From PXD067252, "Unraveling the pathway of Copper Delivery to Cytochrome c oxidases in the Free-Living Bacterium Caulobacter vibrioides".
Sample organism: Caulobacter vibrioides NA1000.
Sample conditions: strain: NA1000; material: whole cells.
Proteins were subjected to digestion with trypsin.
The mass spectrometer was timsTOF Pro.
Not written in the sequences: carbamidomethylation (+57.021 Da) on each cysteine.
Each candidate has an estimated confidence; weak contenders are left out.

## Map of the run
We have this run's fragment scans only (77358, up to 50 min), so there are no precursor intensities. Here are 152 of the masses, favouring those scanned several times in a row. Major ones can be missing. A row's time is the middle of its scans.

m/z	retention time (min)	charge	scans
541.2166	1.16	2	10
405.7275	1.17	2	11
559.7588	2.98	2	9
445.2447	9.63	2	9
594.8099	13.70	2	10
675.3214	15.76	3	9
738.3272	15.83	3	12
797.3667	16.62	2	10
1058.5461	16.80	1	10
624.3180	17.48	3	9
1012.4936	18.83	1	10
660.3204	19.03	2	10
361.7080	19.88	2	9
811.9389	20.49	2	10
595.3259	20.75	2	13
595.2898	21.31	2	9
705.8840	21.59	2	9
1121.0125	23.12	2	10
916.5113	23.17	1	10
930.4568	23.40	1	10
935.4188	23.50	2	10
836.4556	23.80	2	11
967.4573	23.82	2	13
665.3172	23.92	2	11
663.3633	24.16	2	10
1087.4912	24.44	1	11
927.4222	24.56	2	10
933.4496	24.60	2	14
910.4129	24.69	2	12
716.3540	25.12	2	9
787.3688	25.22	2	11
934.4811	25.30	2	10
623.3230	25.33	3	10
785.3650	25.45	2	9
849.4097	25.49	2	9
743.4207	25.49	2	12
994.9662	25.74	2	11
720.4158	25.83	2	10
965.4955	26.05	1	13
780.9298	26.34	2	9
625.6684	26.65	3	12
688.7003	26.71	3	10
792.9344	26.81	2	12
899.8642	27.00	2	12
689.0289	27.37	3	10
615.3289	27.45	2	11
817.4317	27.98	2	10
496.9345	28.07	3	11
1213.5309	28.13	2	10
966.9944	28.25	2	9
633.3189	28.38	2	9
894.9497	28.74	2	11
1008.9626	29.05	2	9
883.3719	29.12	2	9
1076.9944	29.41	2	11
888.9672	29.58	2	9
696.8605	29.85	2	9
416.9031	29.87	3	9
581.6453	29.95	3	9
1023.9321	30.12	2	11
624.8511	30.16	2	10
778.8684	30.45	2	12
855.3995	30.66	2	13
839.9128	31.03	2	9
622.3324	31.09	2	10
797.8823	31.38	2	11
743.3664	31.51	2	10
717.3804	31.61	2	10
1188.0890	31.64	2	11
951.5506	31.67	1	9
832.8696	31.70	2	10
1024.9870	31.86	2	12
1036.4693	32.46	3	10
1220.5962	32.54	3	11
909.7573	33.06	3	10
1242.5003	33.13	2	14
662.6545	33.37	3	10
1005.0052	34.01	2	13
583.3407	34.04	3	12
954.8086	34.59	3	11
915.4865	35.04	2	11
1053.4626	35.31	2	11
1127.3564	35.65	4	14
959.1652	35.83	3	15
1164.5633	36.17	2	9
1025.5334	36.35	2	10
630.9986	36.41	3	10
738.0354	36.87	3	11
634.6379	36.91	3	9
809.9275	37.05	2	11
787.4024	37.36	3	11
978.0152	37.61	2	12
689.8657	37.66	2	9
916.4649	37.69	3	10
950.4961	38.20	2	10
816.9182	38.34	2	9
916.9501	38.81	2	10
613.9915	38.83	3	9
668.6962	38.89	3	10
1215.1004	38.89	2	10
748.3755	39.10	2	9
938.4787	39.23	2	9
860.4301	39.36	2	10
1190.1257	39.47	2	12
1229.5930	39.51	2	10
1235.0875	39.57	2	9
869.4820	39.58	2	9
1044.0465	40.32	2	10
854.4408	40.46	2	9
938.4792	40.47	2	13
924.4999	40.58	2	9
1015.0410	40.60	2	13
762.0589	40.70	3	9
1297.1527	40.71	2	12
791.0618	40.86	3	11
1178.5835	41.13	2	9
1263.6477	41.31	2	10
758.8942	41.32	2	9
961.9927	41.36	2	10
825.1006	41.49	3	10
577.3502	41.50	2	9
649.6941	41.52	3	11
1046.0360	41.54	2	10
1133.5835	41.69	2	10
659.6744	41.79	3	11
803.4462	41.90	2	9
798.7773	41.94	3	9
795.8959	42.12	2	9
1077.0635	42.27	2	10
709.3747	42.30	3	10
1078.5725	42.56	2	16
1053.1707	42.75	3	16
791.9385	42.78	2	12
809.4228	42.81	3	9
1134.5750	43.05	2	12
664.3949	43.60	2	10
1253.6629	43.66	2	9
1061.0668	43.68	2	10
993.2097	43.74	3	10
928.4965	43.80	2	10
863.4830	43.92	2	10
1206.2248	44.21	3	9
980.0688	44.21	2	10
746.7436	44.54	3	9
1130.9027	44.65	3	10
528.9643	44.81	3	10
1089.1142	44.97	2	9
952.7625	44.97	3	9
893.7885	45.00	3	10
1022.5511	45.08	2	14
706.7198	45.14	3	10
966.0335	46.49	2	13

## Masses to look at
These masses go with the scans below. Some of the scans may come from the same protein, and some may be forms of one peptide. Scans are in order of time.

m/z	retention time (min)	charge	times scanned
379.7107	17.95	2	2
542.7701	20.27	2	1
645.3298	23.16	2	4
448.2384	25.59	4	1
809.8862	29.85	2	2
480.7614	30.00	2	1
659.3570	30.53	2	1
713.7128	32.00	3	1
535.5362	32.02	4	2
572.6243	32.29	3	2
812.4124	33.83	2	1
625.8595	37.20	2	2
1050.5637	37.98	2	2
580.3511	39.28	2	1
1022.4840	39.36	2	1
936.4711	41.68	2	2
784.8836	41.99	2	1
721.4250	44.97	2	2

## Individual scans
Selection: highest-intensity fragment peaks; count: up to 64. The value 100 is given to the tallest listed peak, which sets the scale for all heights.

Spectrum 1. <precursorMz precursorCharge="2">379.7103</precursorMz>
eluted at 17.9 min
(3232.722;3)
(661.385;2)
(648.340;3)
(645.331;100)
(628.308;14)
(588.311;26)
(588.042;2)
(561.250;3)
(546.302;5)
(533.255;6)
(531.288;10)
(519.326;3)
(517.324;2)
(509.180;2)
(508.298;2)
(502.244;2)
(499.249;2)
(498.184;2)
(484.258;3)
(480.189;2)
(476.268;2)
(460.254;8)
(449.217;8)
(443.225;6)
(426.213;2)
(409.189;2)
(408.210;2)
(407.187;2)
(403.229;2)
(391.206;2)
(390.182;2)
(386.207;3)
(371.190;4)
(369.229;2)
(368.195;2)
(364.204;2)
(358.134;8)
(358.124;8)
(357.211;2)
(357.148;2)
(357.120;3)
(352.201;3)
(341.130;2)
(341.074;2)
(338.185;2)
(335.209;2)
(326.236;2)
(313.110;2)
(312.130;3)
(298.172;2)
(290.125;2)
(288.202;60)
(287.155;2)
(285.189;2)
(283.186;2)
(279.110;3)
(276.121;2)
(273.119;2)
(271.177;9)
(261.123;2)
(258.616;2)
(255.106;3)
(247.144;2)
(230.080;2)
Explained peaks:
288.202 y2 +IR
403.229 y3 +D
460.254 y4 +G
531.288 y5 +A
588.311 y6 +G
645.331 y7 +G
271.177 y2-NH3
386.207 y3-NH3
443.225 y4-NH3
628.308 y7-NH3
338.185 b5-H2O
Rank 1: LGGAGDIR
Reliability: confident
From: Glycerol-3-phosphate acyltransferase (plsY, B8GZK4)

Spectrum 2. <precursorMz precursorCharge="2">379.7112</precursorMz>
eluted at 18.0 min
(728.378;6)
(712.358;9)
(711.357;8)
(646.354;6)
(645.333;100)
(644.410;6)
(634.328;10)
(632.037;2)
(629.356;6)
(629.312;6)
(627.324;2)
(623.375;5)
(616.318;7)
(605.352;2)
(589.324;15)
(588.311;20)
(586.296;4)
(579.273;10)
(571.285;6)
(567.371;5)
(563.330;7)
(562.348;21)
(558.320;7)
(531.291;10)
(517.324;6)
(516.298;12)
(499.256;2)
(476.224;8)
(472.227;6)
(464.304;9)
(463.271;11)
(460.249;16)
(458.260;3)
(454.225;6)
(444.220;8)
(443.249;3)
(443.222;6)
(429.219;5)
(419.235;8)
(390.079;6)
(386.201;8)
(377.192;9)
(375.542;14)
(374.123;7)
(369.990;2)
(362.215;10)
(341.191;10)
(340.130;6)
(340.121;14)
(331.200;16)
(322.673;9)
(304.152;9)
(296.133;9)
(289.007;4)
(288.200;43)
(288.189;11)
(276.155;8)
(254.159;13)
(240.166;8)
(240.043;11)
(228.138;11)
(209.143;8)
Same precursor as scan 1 and at about the same time. Recurring here: scan 1's y2, y4, y5, y6 and y7.
Explained peaks:
288.200 y2 +IR
460.249 y4 +GD
531.291 y5 +A
588.311 y6 +G
645.333 y7 +G
228.138 b3 +LGG
386.201 y3-NH3
443.222 y4-NH3
571.285 y6-NH3
627.324 y7-H2O
Rank 1: LGGAGDIR
Reliability: confident
From: Glycerol-3-phosphate acyltransferase (plsY, B8GZK4)

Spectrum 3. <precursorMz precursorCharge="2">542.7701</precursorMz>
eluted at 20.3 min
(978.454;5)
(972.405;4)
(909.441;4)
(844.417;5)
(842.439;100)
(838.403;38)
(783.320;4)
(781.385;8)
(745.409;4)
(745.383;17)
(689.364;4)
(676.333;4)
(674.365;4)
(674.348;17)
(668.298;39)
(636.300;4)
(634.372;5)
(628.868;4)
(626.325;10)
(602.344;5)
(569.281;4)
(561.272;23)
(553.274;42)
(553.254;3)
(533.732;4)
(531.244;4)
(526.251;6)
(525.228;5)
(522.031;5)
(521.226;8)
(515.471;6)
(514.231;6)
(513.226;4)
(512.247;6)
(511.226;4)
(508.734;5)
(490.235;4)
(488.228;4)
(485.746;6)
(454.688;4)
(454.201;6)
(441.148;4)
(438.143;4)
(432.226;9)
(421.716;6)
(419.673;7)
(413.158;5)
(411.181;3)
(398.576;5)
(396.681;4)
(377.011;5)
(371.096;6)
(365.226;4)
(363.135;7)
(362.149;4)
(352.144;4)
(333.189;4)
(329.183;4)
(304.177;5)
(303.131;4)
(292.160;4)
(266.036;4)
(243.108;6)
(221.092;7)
Explained peaks:
432.226 y4
561.272 y5 +E
674.348 y6 +L
745.383 y7 +A
842.439 y8 +P
421.716 y8++
485.746 y9++ +Q
243.108 b3 +GGQ
636.300 b7-NH3
526.251 int PALED
Rank 1: GGQPALEDAAR
Reliability: confident
From: Oligosaccharide translocase/flippase hfsF (hfsF, A0A0H3CCA8)

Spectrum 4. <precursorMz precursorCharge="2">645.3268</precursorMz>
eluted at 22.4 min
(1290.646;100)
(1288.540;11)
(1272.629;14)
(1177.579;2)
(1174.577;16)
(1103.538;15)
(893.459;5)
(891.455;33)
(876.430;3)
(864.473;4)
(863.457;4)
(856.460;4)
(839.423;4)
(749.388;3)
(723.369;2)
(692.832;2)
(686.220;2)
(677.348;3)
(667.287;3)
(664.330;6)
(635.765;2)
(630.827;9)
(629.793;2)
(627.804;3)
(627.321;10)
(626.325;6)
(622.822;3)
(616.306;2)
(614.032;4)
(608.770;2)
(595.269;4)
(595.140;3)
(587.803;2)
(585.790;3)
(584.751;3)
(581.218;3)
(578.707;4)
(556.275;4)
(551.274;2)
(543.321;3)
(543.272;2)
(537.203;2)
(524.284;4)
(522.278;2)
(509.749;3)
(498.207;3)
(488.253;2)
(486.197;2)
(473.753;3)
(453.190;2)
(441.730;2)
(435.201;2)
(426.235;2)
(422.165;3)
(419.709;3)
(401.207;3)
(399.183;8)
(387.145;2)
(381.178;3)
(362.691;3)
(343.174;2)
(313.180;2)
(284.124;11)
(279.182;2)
Explained peaks:
399.183 y4
664.330 y7 +PPA
426.235 b4
723.369 b7 +EAP
891.455 b9 +PA
1103.538 b11 +PD
1174.577 b12 +A
284.124 y3-H2O
381.178 y4-H2O
279.182 b3-H2O
543.272 b11-H2O++
595.269 int PAEEAP
Rank 1: KPAEEAPPAPDAP
Reliability: confident
From: Glycerol-3-phosphate acyltransferase (plsY, B8GZK4)

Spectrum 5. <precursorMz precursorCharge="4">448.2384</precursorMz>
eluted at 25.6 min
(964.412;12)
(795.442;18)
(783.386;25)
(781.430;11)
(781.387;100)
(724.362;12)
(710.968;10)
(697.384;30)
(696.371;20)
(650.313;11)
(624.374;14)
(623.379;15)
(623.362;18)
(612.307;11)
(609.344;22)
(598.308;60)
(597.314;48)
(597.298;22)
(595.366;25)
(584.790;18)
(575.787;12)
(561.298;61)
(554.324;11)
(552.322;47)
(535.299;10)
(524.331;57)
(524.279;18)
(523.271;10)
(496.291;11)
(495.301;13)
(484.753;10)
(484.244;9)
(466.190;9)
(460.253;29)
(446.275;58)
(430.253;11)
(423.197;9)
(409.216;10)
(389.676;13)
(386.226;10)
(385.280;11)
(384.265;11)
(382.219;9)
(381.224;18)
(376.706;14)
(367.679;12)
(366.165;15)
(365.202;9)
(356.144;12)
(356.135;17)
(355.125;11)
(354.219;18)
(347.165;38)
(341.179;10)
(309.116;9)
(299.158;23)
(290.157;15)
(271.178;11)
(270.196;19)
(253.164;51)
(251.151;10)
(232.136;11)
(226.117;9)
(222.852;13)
Explained peaks:
347.165 y3 +DGR
460.253 y4 +L
597.314 y5 +H
299.158 y5++
696.371 y6 +V
795.442 y7 +V
484.244 y9++ +GD
270.196 b2 +IR
495.301 b4 +PQ
552.322 b5 +G
623.362 b6 +A
376.706 b7++ +E
290.157 y5-H2O++
575.787 y11-NH3++
253.164 b2-NH3
535.299 b5-NH3
524.331 a5
595.366 a6
382.219 int RPQ
423.197 int HLDG
Rank 1: IRPQGAEAGDVVHLDGR
Reliability: confident
From: tRNA-specific 2-thiouridylase MnmA (mnmA, P58074)

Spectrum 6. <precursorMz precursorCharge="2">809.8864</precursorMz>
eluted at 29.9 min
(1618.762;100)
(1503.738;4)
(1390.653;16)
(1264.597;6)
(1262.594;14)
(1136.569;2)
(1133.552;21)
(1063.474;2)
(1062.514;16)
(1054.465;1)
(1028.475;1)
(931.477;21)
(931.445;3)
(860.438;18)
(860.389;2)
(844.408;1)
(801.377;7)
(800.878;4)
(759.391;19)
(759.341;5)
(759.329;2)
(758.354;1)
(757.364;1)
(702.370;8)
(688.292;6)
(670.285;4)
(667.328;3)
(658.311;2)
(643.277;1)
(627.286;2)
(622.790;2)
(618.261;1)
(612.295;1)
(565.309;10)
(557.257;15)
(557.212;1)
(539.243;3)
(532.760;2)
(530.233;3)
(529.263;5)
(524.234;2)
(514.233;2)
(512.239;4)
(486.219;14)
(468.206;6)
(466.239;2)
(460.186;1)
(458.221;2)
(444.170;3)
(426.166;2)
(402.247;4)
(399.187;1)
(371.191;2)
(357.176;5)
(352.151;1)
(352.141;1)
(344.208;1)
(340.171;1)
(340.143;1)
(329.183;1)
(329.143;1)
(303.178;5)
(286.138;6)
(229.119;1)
Explained peaks:
303.178 y2 +QR
402.247 y3 +V
565.309 y4 +Y
702.370 y5 +H
759.391 y6 +G
860.438 y7 +T
931.477 y8 +A
466.239 y8++
1062.514 y9 +M
1133.552 y10 +A
1262.594 y11 +E
667.328 y12++ +A
1390.653 y13 +G
1503.738 y14 +L
229.119 b2 +DL
286.138 b3 +G
357.176 b4 +A
486.219 b5 +E
557.257 b6 +A
688.292 b7 +M
759.329 b8 +A
860.389 b9 +T
1054.465 b11 +GH
622.790 y11-H2O++
658.311 y12-H2O++
468.206 b5-H2O
539.243 b6-H2O
670.285 b7-H2O
329.183 a4
458.221 a5
529.263 a6
800.878 p-H2O++
801.377 p-NH3++
1618.762 p
329.143 int GAEA
371.191 int LGAE
Rank 1: DLGAEAMATGHYVQR
Reliability: confident
From: tRNA-specific 2-thiouridylase MnmA (mnmA, P58074)

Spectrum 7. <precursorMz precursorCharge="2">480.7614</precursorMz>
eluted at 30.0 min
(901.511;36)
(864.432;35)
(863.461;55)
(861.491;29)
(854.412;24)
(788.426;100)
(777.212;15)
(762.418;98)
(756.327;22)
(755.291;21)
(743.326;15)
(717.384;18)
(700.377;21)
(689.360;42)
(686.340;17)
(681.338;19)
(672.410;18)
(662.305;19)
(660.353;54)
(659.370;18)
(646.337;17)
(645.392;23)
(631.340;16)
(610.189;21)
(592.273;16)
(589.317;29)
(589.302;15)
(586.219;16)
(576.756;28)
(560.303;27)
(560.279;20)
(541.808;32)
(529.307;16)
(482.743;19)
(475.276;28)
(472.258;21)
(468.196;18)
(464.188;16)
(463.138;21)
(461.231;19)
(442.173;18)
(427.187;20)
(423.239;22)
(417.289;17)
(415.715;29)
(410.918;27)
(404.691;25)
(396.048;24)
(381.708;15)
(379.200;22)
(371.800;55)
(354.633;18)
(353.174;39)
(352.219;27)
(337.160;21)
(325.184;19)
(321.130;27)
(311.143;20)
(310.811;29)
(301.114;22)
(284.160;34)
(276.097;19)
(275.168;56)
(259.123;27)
Explained peaks: nothing assigned
Rank 1: unassigned

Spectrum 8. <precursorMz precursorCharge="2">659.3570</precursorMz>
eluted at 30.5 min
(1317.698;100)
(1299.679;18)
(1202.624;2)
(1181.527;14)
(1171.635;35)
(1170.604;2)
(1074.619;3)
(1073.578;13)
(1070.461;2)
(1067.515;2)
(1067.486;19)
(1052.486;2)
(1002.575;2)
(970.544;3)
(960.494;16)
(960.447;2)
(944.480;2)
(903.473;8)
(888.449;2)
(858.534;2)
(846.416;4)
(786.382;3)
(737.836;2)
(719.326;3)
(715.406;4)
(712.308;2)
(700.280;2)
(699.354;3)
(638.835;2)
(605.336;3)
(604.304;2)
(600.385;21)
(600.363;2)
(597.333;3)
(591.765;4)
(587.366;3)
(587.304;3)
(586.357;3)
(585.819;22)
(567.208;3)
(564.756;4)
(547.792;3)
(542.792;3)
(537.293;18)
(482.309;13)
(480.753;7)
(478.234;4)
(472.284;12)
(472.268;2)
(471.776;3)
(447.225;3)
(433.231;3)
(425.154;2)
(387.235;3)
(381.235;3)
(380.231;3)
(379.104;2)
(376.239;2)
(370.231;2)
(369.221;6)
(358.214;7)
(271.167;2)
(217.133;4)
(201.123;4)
Explained peaks:
472.284 y4
600.385 y5 +K
715.406 y6 +D
903.473 y8 +GM
960.494 y9 +G
480.753 y9++
1073.578 y10 +L
537.293 y10++
585.819 y11++ +P
358.214 b3 +FPL
846.416 b8
217.133 a2
1317.698 p
Rank 1: FPLGGMDKPTVR
Reliability: confident
From: tRNA-specific 2-thiouridylase MnmA (mnmA, P58074)

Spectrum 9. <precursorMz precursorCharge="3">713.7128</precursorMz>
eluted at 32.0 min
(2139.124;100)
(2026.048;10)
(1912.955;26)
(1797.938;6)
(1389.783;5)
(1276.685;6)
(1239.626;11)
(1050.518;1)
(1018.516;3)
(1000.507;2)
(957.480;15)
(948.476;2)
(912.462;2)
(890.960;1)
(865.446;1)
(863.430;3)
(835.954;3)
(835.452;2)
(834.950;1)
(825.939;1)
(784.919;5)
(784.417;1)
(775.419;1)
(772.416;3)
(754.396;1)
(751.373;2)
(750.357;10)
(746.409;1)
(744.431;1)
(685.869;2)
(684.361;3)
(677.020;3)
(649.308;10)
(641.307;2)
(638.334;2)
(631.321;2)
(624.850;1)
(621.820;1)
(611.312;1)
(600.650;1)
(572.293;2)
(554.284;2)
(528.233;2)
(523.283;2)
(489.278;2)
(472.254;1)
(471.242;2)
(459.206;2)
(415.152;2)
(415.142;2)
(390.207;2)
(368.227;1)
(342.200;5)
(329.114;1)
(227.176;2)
Explained peaks:
390.207 y4
489.278 y5 +V
649.308 y6 +C
750.357 y7 +T
863.430 y8 +L
1000.507 y9 +H
1239.626 y12 +PAA
684.361 y13++ +K
784.417 y15++ +SL
834.950 y16++ +T
1797.938 y17 +E
1912.955 y18 +D
2026.048 y19 +L
227.176 b2 +IL
342.200 b3 +D
471.242 b4 +E
572.293 b5 +T
772.416 b7 +SL
1276.685 b12
1389.783 b13 +L
825.939 b15++ +TC
472.254 y5-NH3
611.312 y12-H2O++
775.419 y15-H2O++
890.960 y17-NH3++
948.476 y18-NH3++
554.284 b5-H2O
641.307 b6-H2O
754.396 b7-H2O
2139.124 p
368.227 int KPAA
459.206 int LDET
835.452 y16++ isotope
835.954 y16++ 2nd isotope
Rank 1: ILDETSLKPAAHLTCVGASR
Reliability: confident
From: Methylenetetrahydrofolate reductase (CCNA_02224, A0A0H3C9A8)

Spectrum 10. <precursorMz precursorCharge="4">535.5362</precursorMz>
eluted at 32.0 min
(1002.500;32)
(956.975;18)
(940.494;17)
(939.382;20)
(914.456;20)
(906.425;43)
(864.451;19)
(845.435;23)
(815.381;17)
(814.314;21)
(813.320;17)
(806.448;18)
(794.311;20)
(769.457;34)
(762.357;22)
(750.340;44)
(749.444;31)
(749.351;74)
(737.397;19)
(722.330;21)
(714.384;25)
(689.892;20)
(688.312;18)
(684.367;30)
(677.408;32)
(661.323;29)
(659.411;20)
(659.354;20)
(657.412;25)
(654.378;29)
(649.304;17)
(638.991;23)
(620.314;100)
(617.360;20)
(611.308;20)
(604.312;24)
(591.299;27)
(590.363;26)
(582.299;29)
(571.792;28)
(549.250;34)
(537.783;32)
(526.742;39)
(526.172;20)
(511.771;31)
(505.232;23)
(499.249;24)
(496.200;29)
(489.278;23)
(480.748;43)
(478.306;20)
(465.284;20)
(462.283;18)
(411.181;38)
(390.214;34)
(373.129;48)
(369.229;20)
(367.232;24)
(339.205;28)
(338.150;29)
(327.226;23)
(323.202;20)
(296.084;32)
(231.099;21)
The same neutral mass as scan 9, at another charge and at about the same time. Recurring here: scan 9's y4, y5, y6 and y13++.
Explained peaks:
390.214 y4
489.278 y5 +V
649.304 y6 +C
571.792 y11++
620.314 y12++ +P
684.367 y13++ +K
956.975 y18++
845.435 y8-H2O
611.308 y12-H2O++
737.397 b14-NH3++
Rank 1: ILDETSLKPAAHLTCVGASR
Reliability: probable
From: Methylenetetrahydrofolate reductase (CCNA_02224, A0A0H3C9A8)

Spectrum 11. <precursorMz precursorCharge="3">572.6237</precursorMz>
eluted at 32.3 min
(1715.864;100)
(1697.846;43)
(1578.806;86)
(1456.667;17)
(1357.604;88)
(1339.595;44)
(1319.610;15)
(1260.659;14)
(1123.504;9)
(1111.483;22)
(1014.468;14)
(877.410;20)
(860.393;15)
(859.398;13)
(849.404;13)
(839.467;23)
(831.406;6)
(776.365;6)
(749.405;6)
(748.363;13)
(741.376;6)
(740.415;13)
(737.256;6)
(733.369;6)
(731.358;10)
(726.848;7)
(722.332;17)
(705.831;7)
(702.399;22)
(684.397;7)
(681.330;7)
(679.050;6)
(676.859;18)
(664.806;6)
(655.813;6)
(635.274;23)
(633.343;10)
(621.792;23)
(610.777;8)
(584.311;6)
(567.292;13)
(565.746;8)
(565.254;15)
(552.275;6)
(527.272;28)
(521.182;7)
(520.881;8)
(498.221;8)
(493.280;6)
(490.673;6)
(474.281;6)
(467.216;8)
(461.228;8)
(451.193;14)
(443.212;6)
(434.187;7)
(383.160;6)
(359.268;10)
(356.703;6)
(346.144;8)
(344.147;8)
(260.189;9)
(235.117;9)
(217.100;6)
Explained peaks:
359.268 y3 +VLK
702.399 y6 +DID
839.467 y7 +H
633.343 y11++
676.859 y12++ +S
741.376 y13++ +E
1578.806 y14 +P
235.117 b2 +HP
451.193 b4 +ES
635.274 b6 +PS
748.363 b7 +L
877.410 b8 +E
1014.468 b9 +H
565.254 b10++ +D
621.792 b11++ +I
1357.604 b12 +D
1456.667 b13 +V
684.397 y6-H2O
346.144 b3-H2O
859.398 b8-H2O
1111.483 b10-H2O
1339.595 b12-H2O
776.365 b14-H2O++
1715.864 p
344.147 int DID
443.212 int DIDV
498.221 int PESPS
Rank 1: HPESPSLEHDIDVLK
Reliability: confident
From: Methylenetetrahydrofolate reductase (CCNA_02224, A0A0H3C9A8)

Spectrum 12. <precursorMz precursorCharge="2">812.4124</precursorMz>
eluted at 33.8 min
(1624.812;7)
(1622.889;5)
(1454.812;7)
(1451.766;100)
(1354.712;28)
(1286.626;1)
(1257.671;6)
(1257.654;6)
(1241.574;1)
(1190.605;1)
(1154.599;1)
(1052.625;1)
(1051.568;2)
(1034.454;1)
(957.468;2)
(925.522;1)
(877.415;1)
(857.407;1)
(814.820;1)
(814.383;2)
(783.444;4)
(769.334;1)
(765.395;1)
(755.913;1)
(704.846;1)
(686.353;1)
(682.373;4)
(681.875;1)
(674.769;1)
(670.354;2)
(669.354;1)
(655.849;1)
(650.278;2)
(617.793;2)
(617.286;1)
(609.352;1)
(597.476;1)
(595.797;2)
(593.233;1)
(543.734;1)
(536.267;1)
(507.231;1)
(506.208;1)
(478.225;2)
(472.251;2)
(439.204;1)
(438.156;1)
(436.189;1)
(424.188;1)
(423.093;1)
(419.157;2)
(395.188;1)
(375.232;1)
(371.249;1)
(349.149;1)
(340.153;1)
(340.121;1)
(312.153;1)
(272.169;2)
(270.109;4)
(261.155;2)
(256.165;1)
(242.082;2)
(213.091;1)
Explained peaks:
272.169 y2 +PR
1257.654 y13
1354.712 y14 +P
1451.766 y15 +P
270.109 b3 +GDP
650.278 b7
349.149 b4-H2O
Rank 1: GDPPPGEGGIGGVYVPR
Reliability: probable
From: Methylenetetrahydrofolate reductase (CCNA_02224, A0A0H3C9A8)

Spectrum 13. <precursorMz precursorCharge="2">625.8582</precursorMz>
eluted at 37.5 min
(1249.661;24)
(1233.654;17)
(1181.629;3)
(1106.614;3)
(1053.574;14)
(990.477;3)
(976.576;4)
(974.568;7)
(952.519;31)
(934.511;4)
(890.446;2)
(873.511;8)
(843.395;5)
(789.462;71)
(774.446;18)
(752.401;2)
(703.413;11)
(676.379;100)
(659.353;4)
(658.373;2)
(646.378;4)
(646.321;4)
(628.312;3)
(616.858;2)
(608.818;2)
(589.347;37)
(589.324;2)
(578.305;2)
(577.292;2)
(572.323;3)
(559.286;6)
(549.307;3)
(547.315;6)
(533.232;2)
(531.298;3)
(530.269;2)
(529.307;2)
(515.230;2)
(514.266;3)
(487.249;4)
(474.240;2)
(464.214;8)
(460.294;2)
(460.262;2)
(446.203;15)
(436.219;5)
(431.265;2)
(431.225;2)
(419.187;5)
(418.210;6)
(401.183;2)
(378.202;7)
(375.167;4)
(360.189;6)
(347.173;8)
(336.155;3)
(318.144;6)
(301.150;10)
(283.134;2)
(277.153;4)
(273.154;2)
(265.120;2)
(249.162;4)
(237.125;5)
Explained peaks:
460.294 y4
547.315 y5 +S
646.378 y6 +V
703.413 y7 +G
774.446 y8 +A
873.511 y9 +V
974.568 y10 +T
277.153 b2 +YL
378.202 b3 +T
529.307 y5-H2O
360.189 b3-H2O
249.162 a2
616.858 p-H2O++
Rank 1: YLTVAGVSALTR
Reliability: probable
From: DUF2939 domain-containing protein (CCNA_02608, A0A0H3CA78)
Another precursor seems to contribute: AGATYISPFIGR/2 at m/z 626.84, with b4 301.150, b5 464.214, y5 589.347, y6 676.379, y7 789.462, y8 952.519, y9 1053.574, y11 1181.629

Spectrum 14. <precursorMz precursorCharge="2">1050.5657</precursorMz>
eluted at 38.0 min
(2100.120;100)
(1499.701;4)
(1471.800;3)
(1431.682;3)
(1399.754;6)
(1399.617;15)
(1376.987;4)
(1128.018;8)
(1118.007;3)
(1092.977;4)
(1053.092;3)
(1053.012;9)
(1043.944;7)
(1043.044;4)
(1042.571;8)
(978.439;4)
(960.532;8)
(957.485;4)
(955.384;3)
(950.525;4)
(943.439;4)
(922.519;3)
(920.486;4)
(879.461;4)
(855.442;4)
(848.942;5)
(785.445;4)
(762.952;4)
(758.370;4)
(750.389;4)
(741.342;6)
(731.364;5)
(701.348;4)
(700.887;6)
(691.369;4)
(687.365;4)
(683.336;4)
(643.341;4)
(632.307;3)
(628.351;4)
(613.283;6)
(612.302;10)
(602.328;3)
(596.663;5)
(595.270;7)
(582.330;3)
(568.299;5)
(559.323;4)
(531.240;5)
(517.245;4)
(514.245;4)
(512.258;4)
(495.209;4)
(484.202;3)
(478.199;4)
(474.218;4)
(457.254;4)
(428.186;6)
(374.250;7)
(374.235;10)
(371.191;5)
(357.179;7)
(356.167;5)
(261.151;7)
Explained peaks:
261.151 y2 +NK
374.235 y3 +I
960.532 y9
1399.754 y14
785.445 y16++ +VA
357.179 b3 +QEV
531.240 b5 +SS
701.348 b7 +VA
758.370 b8 +G
1042.571 y10-NH3
612.302 b6-H2O
613.283 b6-NH3
683.336 b7-H2O
741.342 b8-NH3
2100.120 p
Rank 1: QEVSSVAGPVSVGSSELIINK
Reliability: probable
From: Type II secretion pathway protein D (pulD, A0A0H3C3Y1)

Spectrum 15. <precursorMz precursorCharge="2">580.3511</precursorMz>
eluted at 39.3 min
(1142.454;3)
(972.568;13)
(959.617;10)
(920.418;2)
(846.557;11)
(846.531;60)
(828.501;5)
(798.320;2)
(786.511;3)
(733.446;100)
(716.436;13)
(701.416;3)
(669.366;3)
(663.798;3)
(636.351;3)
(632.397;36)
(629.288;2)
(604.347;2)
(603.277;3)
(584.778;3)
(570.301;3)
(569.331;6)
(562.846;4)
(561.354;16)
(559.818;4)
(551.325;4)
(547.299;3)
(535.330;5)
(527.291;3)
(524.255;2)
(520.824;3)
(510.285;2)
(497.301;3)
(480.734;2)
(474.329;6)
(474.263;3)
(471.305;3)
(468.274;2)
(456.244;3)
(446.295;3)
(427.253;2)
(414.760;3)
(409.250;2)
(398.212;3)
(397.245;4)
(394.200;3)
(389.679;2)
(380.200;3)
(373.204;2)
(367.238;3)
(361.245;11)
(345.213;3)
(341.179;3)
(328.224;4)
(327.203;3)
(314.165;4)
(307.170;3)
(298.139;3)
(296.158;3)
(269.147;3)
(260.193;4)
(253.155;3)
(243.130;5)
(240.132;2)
Explained peaks:
260.193 y2 +LK
361.245 y3 +T
474.329 y4 +L
561.354 y5 +S
632.397 y6 +A
733.446 y7 +T
846.531 y8 +L
959.617 y9 +L
314.165 b3 +EAL
427.253 b4 +L
414.760 y8-H2O++
471.305 y9-H2O++
296.158 b3-H2O
409.250 b4-H2O
510.285 b5-H2O
328.224 int LLT
Rank 1: EALLTASLTLK
Reliability: confident
From: tRNA-specific 2-thiouridylase MnmA (mnmA, P58074)

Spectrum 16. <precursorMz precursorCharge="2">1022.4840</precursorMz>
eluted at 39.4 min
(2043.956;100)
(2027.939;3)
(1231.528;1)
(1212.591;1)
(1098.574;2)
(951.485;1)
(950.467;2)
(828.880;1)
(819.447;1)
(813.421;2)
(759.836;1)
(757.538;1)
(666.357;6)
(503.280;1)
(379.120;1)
Explained peaks:
666.357 y5
813.421 y6 +F
950.467 y7 +H
1212.591 y9 +DF
1231.528 b10
828.880 y13-NH3++
2043.956 p
Rank 1: LQEQGFEDFHFYTLNR
Reliability: probable
From: Methylenetetrahydrofolate reductase (CCNA_02224, A0A0H3C9A8)

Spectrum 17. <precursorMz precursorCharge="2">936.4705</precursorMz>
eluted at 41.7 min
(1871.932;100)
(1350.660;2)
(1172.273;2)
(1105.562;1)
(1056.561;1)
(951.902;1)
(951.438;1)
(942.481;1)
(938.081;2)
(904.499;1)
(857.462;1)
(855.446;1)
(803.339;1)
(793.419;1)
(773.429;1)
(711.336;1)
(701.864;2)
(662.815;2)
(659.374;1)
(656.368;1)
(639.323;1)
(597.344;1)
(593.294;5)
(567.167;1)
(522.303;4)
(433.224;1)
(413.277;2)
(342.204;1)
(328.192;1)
Explained peaks:
522.303 y4
855.446 y7 +FAD
433.224 b3 +FRE
773.429 b6 +QVI
711.336 b12++
1871.932 p
Rank 1: FREQVIEDFADAYLR
Reliability: probable
From: tRNA-specific 2-thiouridylase MnmA (mnmA, P58074)

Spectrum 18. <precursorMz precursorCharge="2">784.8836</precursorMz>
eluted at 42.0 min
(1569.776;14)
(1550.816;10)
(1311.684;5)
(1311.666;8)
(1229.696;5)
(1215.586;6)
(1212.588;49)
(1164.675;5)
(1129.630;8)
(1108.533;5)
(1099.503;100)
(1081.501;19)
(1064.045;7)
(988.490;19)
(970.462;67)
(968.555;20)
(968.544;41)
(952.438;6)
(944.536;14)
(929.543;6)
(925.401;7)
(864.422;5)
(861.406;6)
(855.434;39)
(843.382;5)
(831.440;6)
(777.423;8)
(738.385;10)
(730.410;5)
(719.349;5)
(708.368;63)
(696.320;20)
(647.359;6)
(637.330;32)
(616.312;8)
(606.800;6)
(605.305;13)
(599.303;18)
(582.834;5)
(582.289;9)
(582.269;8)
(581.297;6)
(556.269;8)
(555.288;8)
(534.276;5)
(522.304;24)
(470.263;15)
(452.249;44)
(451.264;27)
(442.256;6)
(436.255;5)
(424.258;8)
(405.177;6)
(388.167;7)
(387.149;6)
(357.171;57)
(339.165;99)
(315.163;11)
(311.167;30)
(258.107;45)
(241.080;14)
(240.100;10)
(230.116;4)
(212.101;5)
Compared with scan 17, this peptide measures about 303.17 Da lighter. Shared peaks include that scan's y4 and y7. Shifted by that mass: scan 17's b6 to 470.263 (b4 here).
Explained peaks:
451.264 y3 +YLR
522.304 y4 +A
637.330 y5 +D
708.368 y6 +A
855.434 y7 +F
970.462 y8 +D
1099.503 y9 +E
1212.588 y10 +I
606.800 y10++
1311.666 y11 +V
258.107 b2 +EQ
470.263 b4 +VI
599.303 b5 +E
861.406 b7 +DF
1081.501 y9-H2O
240.100 b2-H2O
241.080 b2-NH3
339.165 b3-H2O
452.249 b4-H2O
581.297 b5-H2O
696.320 b6-H2O
843.382 b7-H2O
230.116 a2
405.177 int FADA
Rank 1: EQVIEDFADAYLR
Reliability: confident
From: tRNA-specific 2-thiouridylase MnmA (mnmA, P58074)

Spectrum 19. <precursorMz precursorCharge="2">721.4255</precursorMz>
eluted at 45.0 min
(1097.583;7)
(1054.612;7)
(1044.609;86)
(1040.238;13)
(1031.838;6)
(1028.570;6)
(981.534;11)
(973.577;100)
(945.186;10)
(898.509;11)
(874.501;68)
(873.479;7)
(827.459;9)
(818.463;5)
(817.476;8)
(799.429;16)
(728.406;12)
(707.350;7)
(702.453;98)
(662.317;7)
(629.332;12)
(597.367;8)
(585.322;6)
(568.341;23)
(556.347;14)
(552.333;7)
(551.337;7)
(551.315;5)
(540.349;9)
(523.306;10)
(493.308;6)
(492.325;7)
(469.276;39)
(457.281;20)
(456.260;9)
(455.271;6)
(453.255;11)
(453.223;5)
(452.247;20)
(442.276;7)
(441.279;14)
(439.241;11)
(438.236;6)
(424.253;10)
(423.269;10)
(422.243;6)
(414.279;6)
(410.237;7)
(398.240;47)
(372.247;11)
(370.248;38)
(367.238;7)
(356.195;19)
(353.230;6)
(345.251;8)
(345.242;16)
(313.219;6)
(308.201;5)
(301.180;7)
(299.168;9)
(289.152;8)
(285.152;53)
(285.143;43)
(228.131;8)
Explained peaks:
345.251 y3 +VVK
492.325 y4 +F
702.453 y6 +PL
817.476 y7 +D
874.501 y8 +G
973.577 y9 +V
1044.609 y10 +A
285.152 b3 +GLN
398.240 b4 +I
469.276 b5 +A
568.341 b6 +V
1097.583 b11
452.247 b5-NH3
551.315 b6-NH3
441.279 a5
540.349 a6
299.168 int NIA
457.281 int PLFV
556.347 int PLFVV
Rank 1: GLNIAVGDPLFVVK
Reliability: confident
From: tRNA-specific 2-thiouridylase MnmA (mnmA, P58074)

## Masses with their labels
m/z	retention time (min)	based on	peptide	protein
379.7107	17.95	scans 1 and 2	LGGAGDIR	plsY
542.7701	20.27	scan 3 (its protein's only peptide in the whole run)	GGQPALEDAAR	hfsF (rests on one peptide)
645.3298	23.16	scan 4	KPAEEAPPAPDAP	plsY
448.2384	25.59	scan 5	IRPQGAEAGDVVHLDGR	mnmA
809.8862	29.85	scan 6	DLGAEAMATGHYVQR	mnmA
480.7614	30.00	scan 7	unknown	-
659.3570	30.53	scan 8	FPLGGMDKPTVR	mnmA
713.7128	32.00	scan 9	ILDETSLKPAAHLTCVGASR	Methylenetetrahydrofolate reductase (A0A0H3C9A8)
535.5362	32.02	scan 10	ILDETSLKPAAHLTCVGASR	Methylenetetrahydrofolate reductase (A0A0H3C9A8)
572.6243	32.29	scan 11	HPESPSLEHDIDVLK	Methylenetetrahydrofolate reductase (A0A0H3C9A8)
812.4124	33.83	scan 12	GDPPPGEGGIGGVYVPR	Methylenetetrahydrofolate reductase (A0A0H3C9A8)
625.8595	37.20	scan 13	YLTVAGVSALTR	DUF2939 domain-containing protein (A0A0H3CA78)
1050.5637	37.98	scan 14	QEVSSVAGPVSVGSSELIINK	pulD
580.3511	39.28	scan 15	EALLTASLTLK	mnmA
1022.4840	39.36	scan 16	LQEQGFEDFHFYTLNR	Methylenetetrahydrofolate reductase (A0A0H3C9A8)
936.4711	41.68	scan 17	FREQVIEDFADAYLR	mnmA
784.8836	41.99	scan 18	EQVIEDFADAYLR	mnmA
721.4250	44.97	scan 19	GLNIAVGDPLFVVK	mnmA

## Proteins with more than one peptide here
- Scans 1, 2 and 4: 2 peptides of Glycerol-3-phosphate acyltransferase (plsY, B8GZK4). These scans cover residues 34-41 and 206-218 of its 218 residues.
- Scans 5, 6, 8, 15, 17, 18 and 19: 7 peptides of tRNA-specific 2-thiouridylase MnmA (mnmA, P58074). These scans cover residues 86-100, 125-139, 178-189, 223-239, 257-270 and 284-294 of its 383 residues.
- Scans 9, 10, 11, 12 and 16: 4 peptides of Methylenetetrahydrofolate reductase (CCNA_02224, A0A0H3C9A8). These scans cover residues 77-96, 119-135, 166-180 and 274-289 of its 314 residues.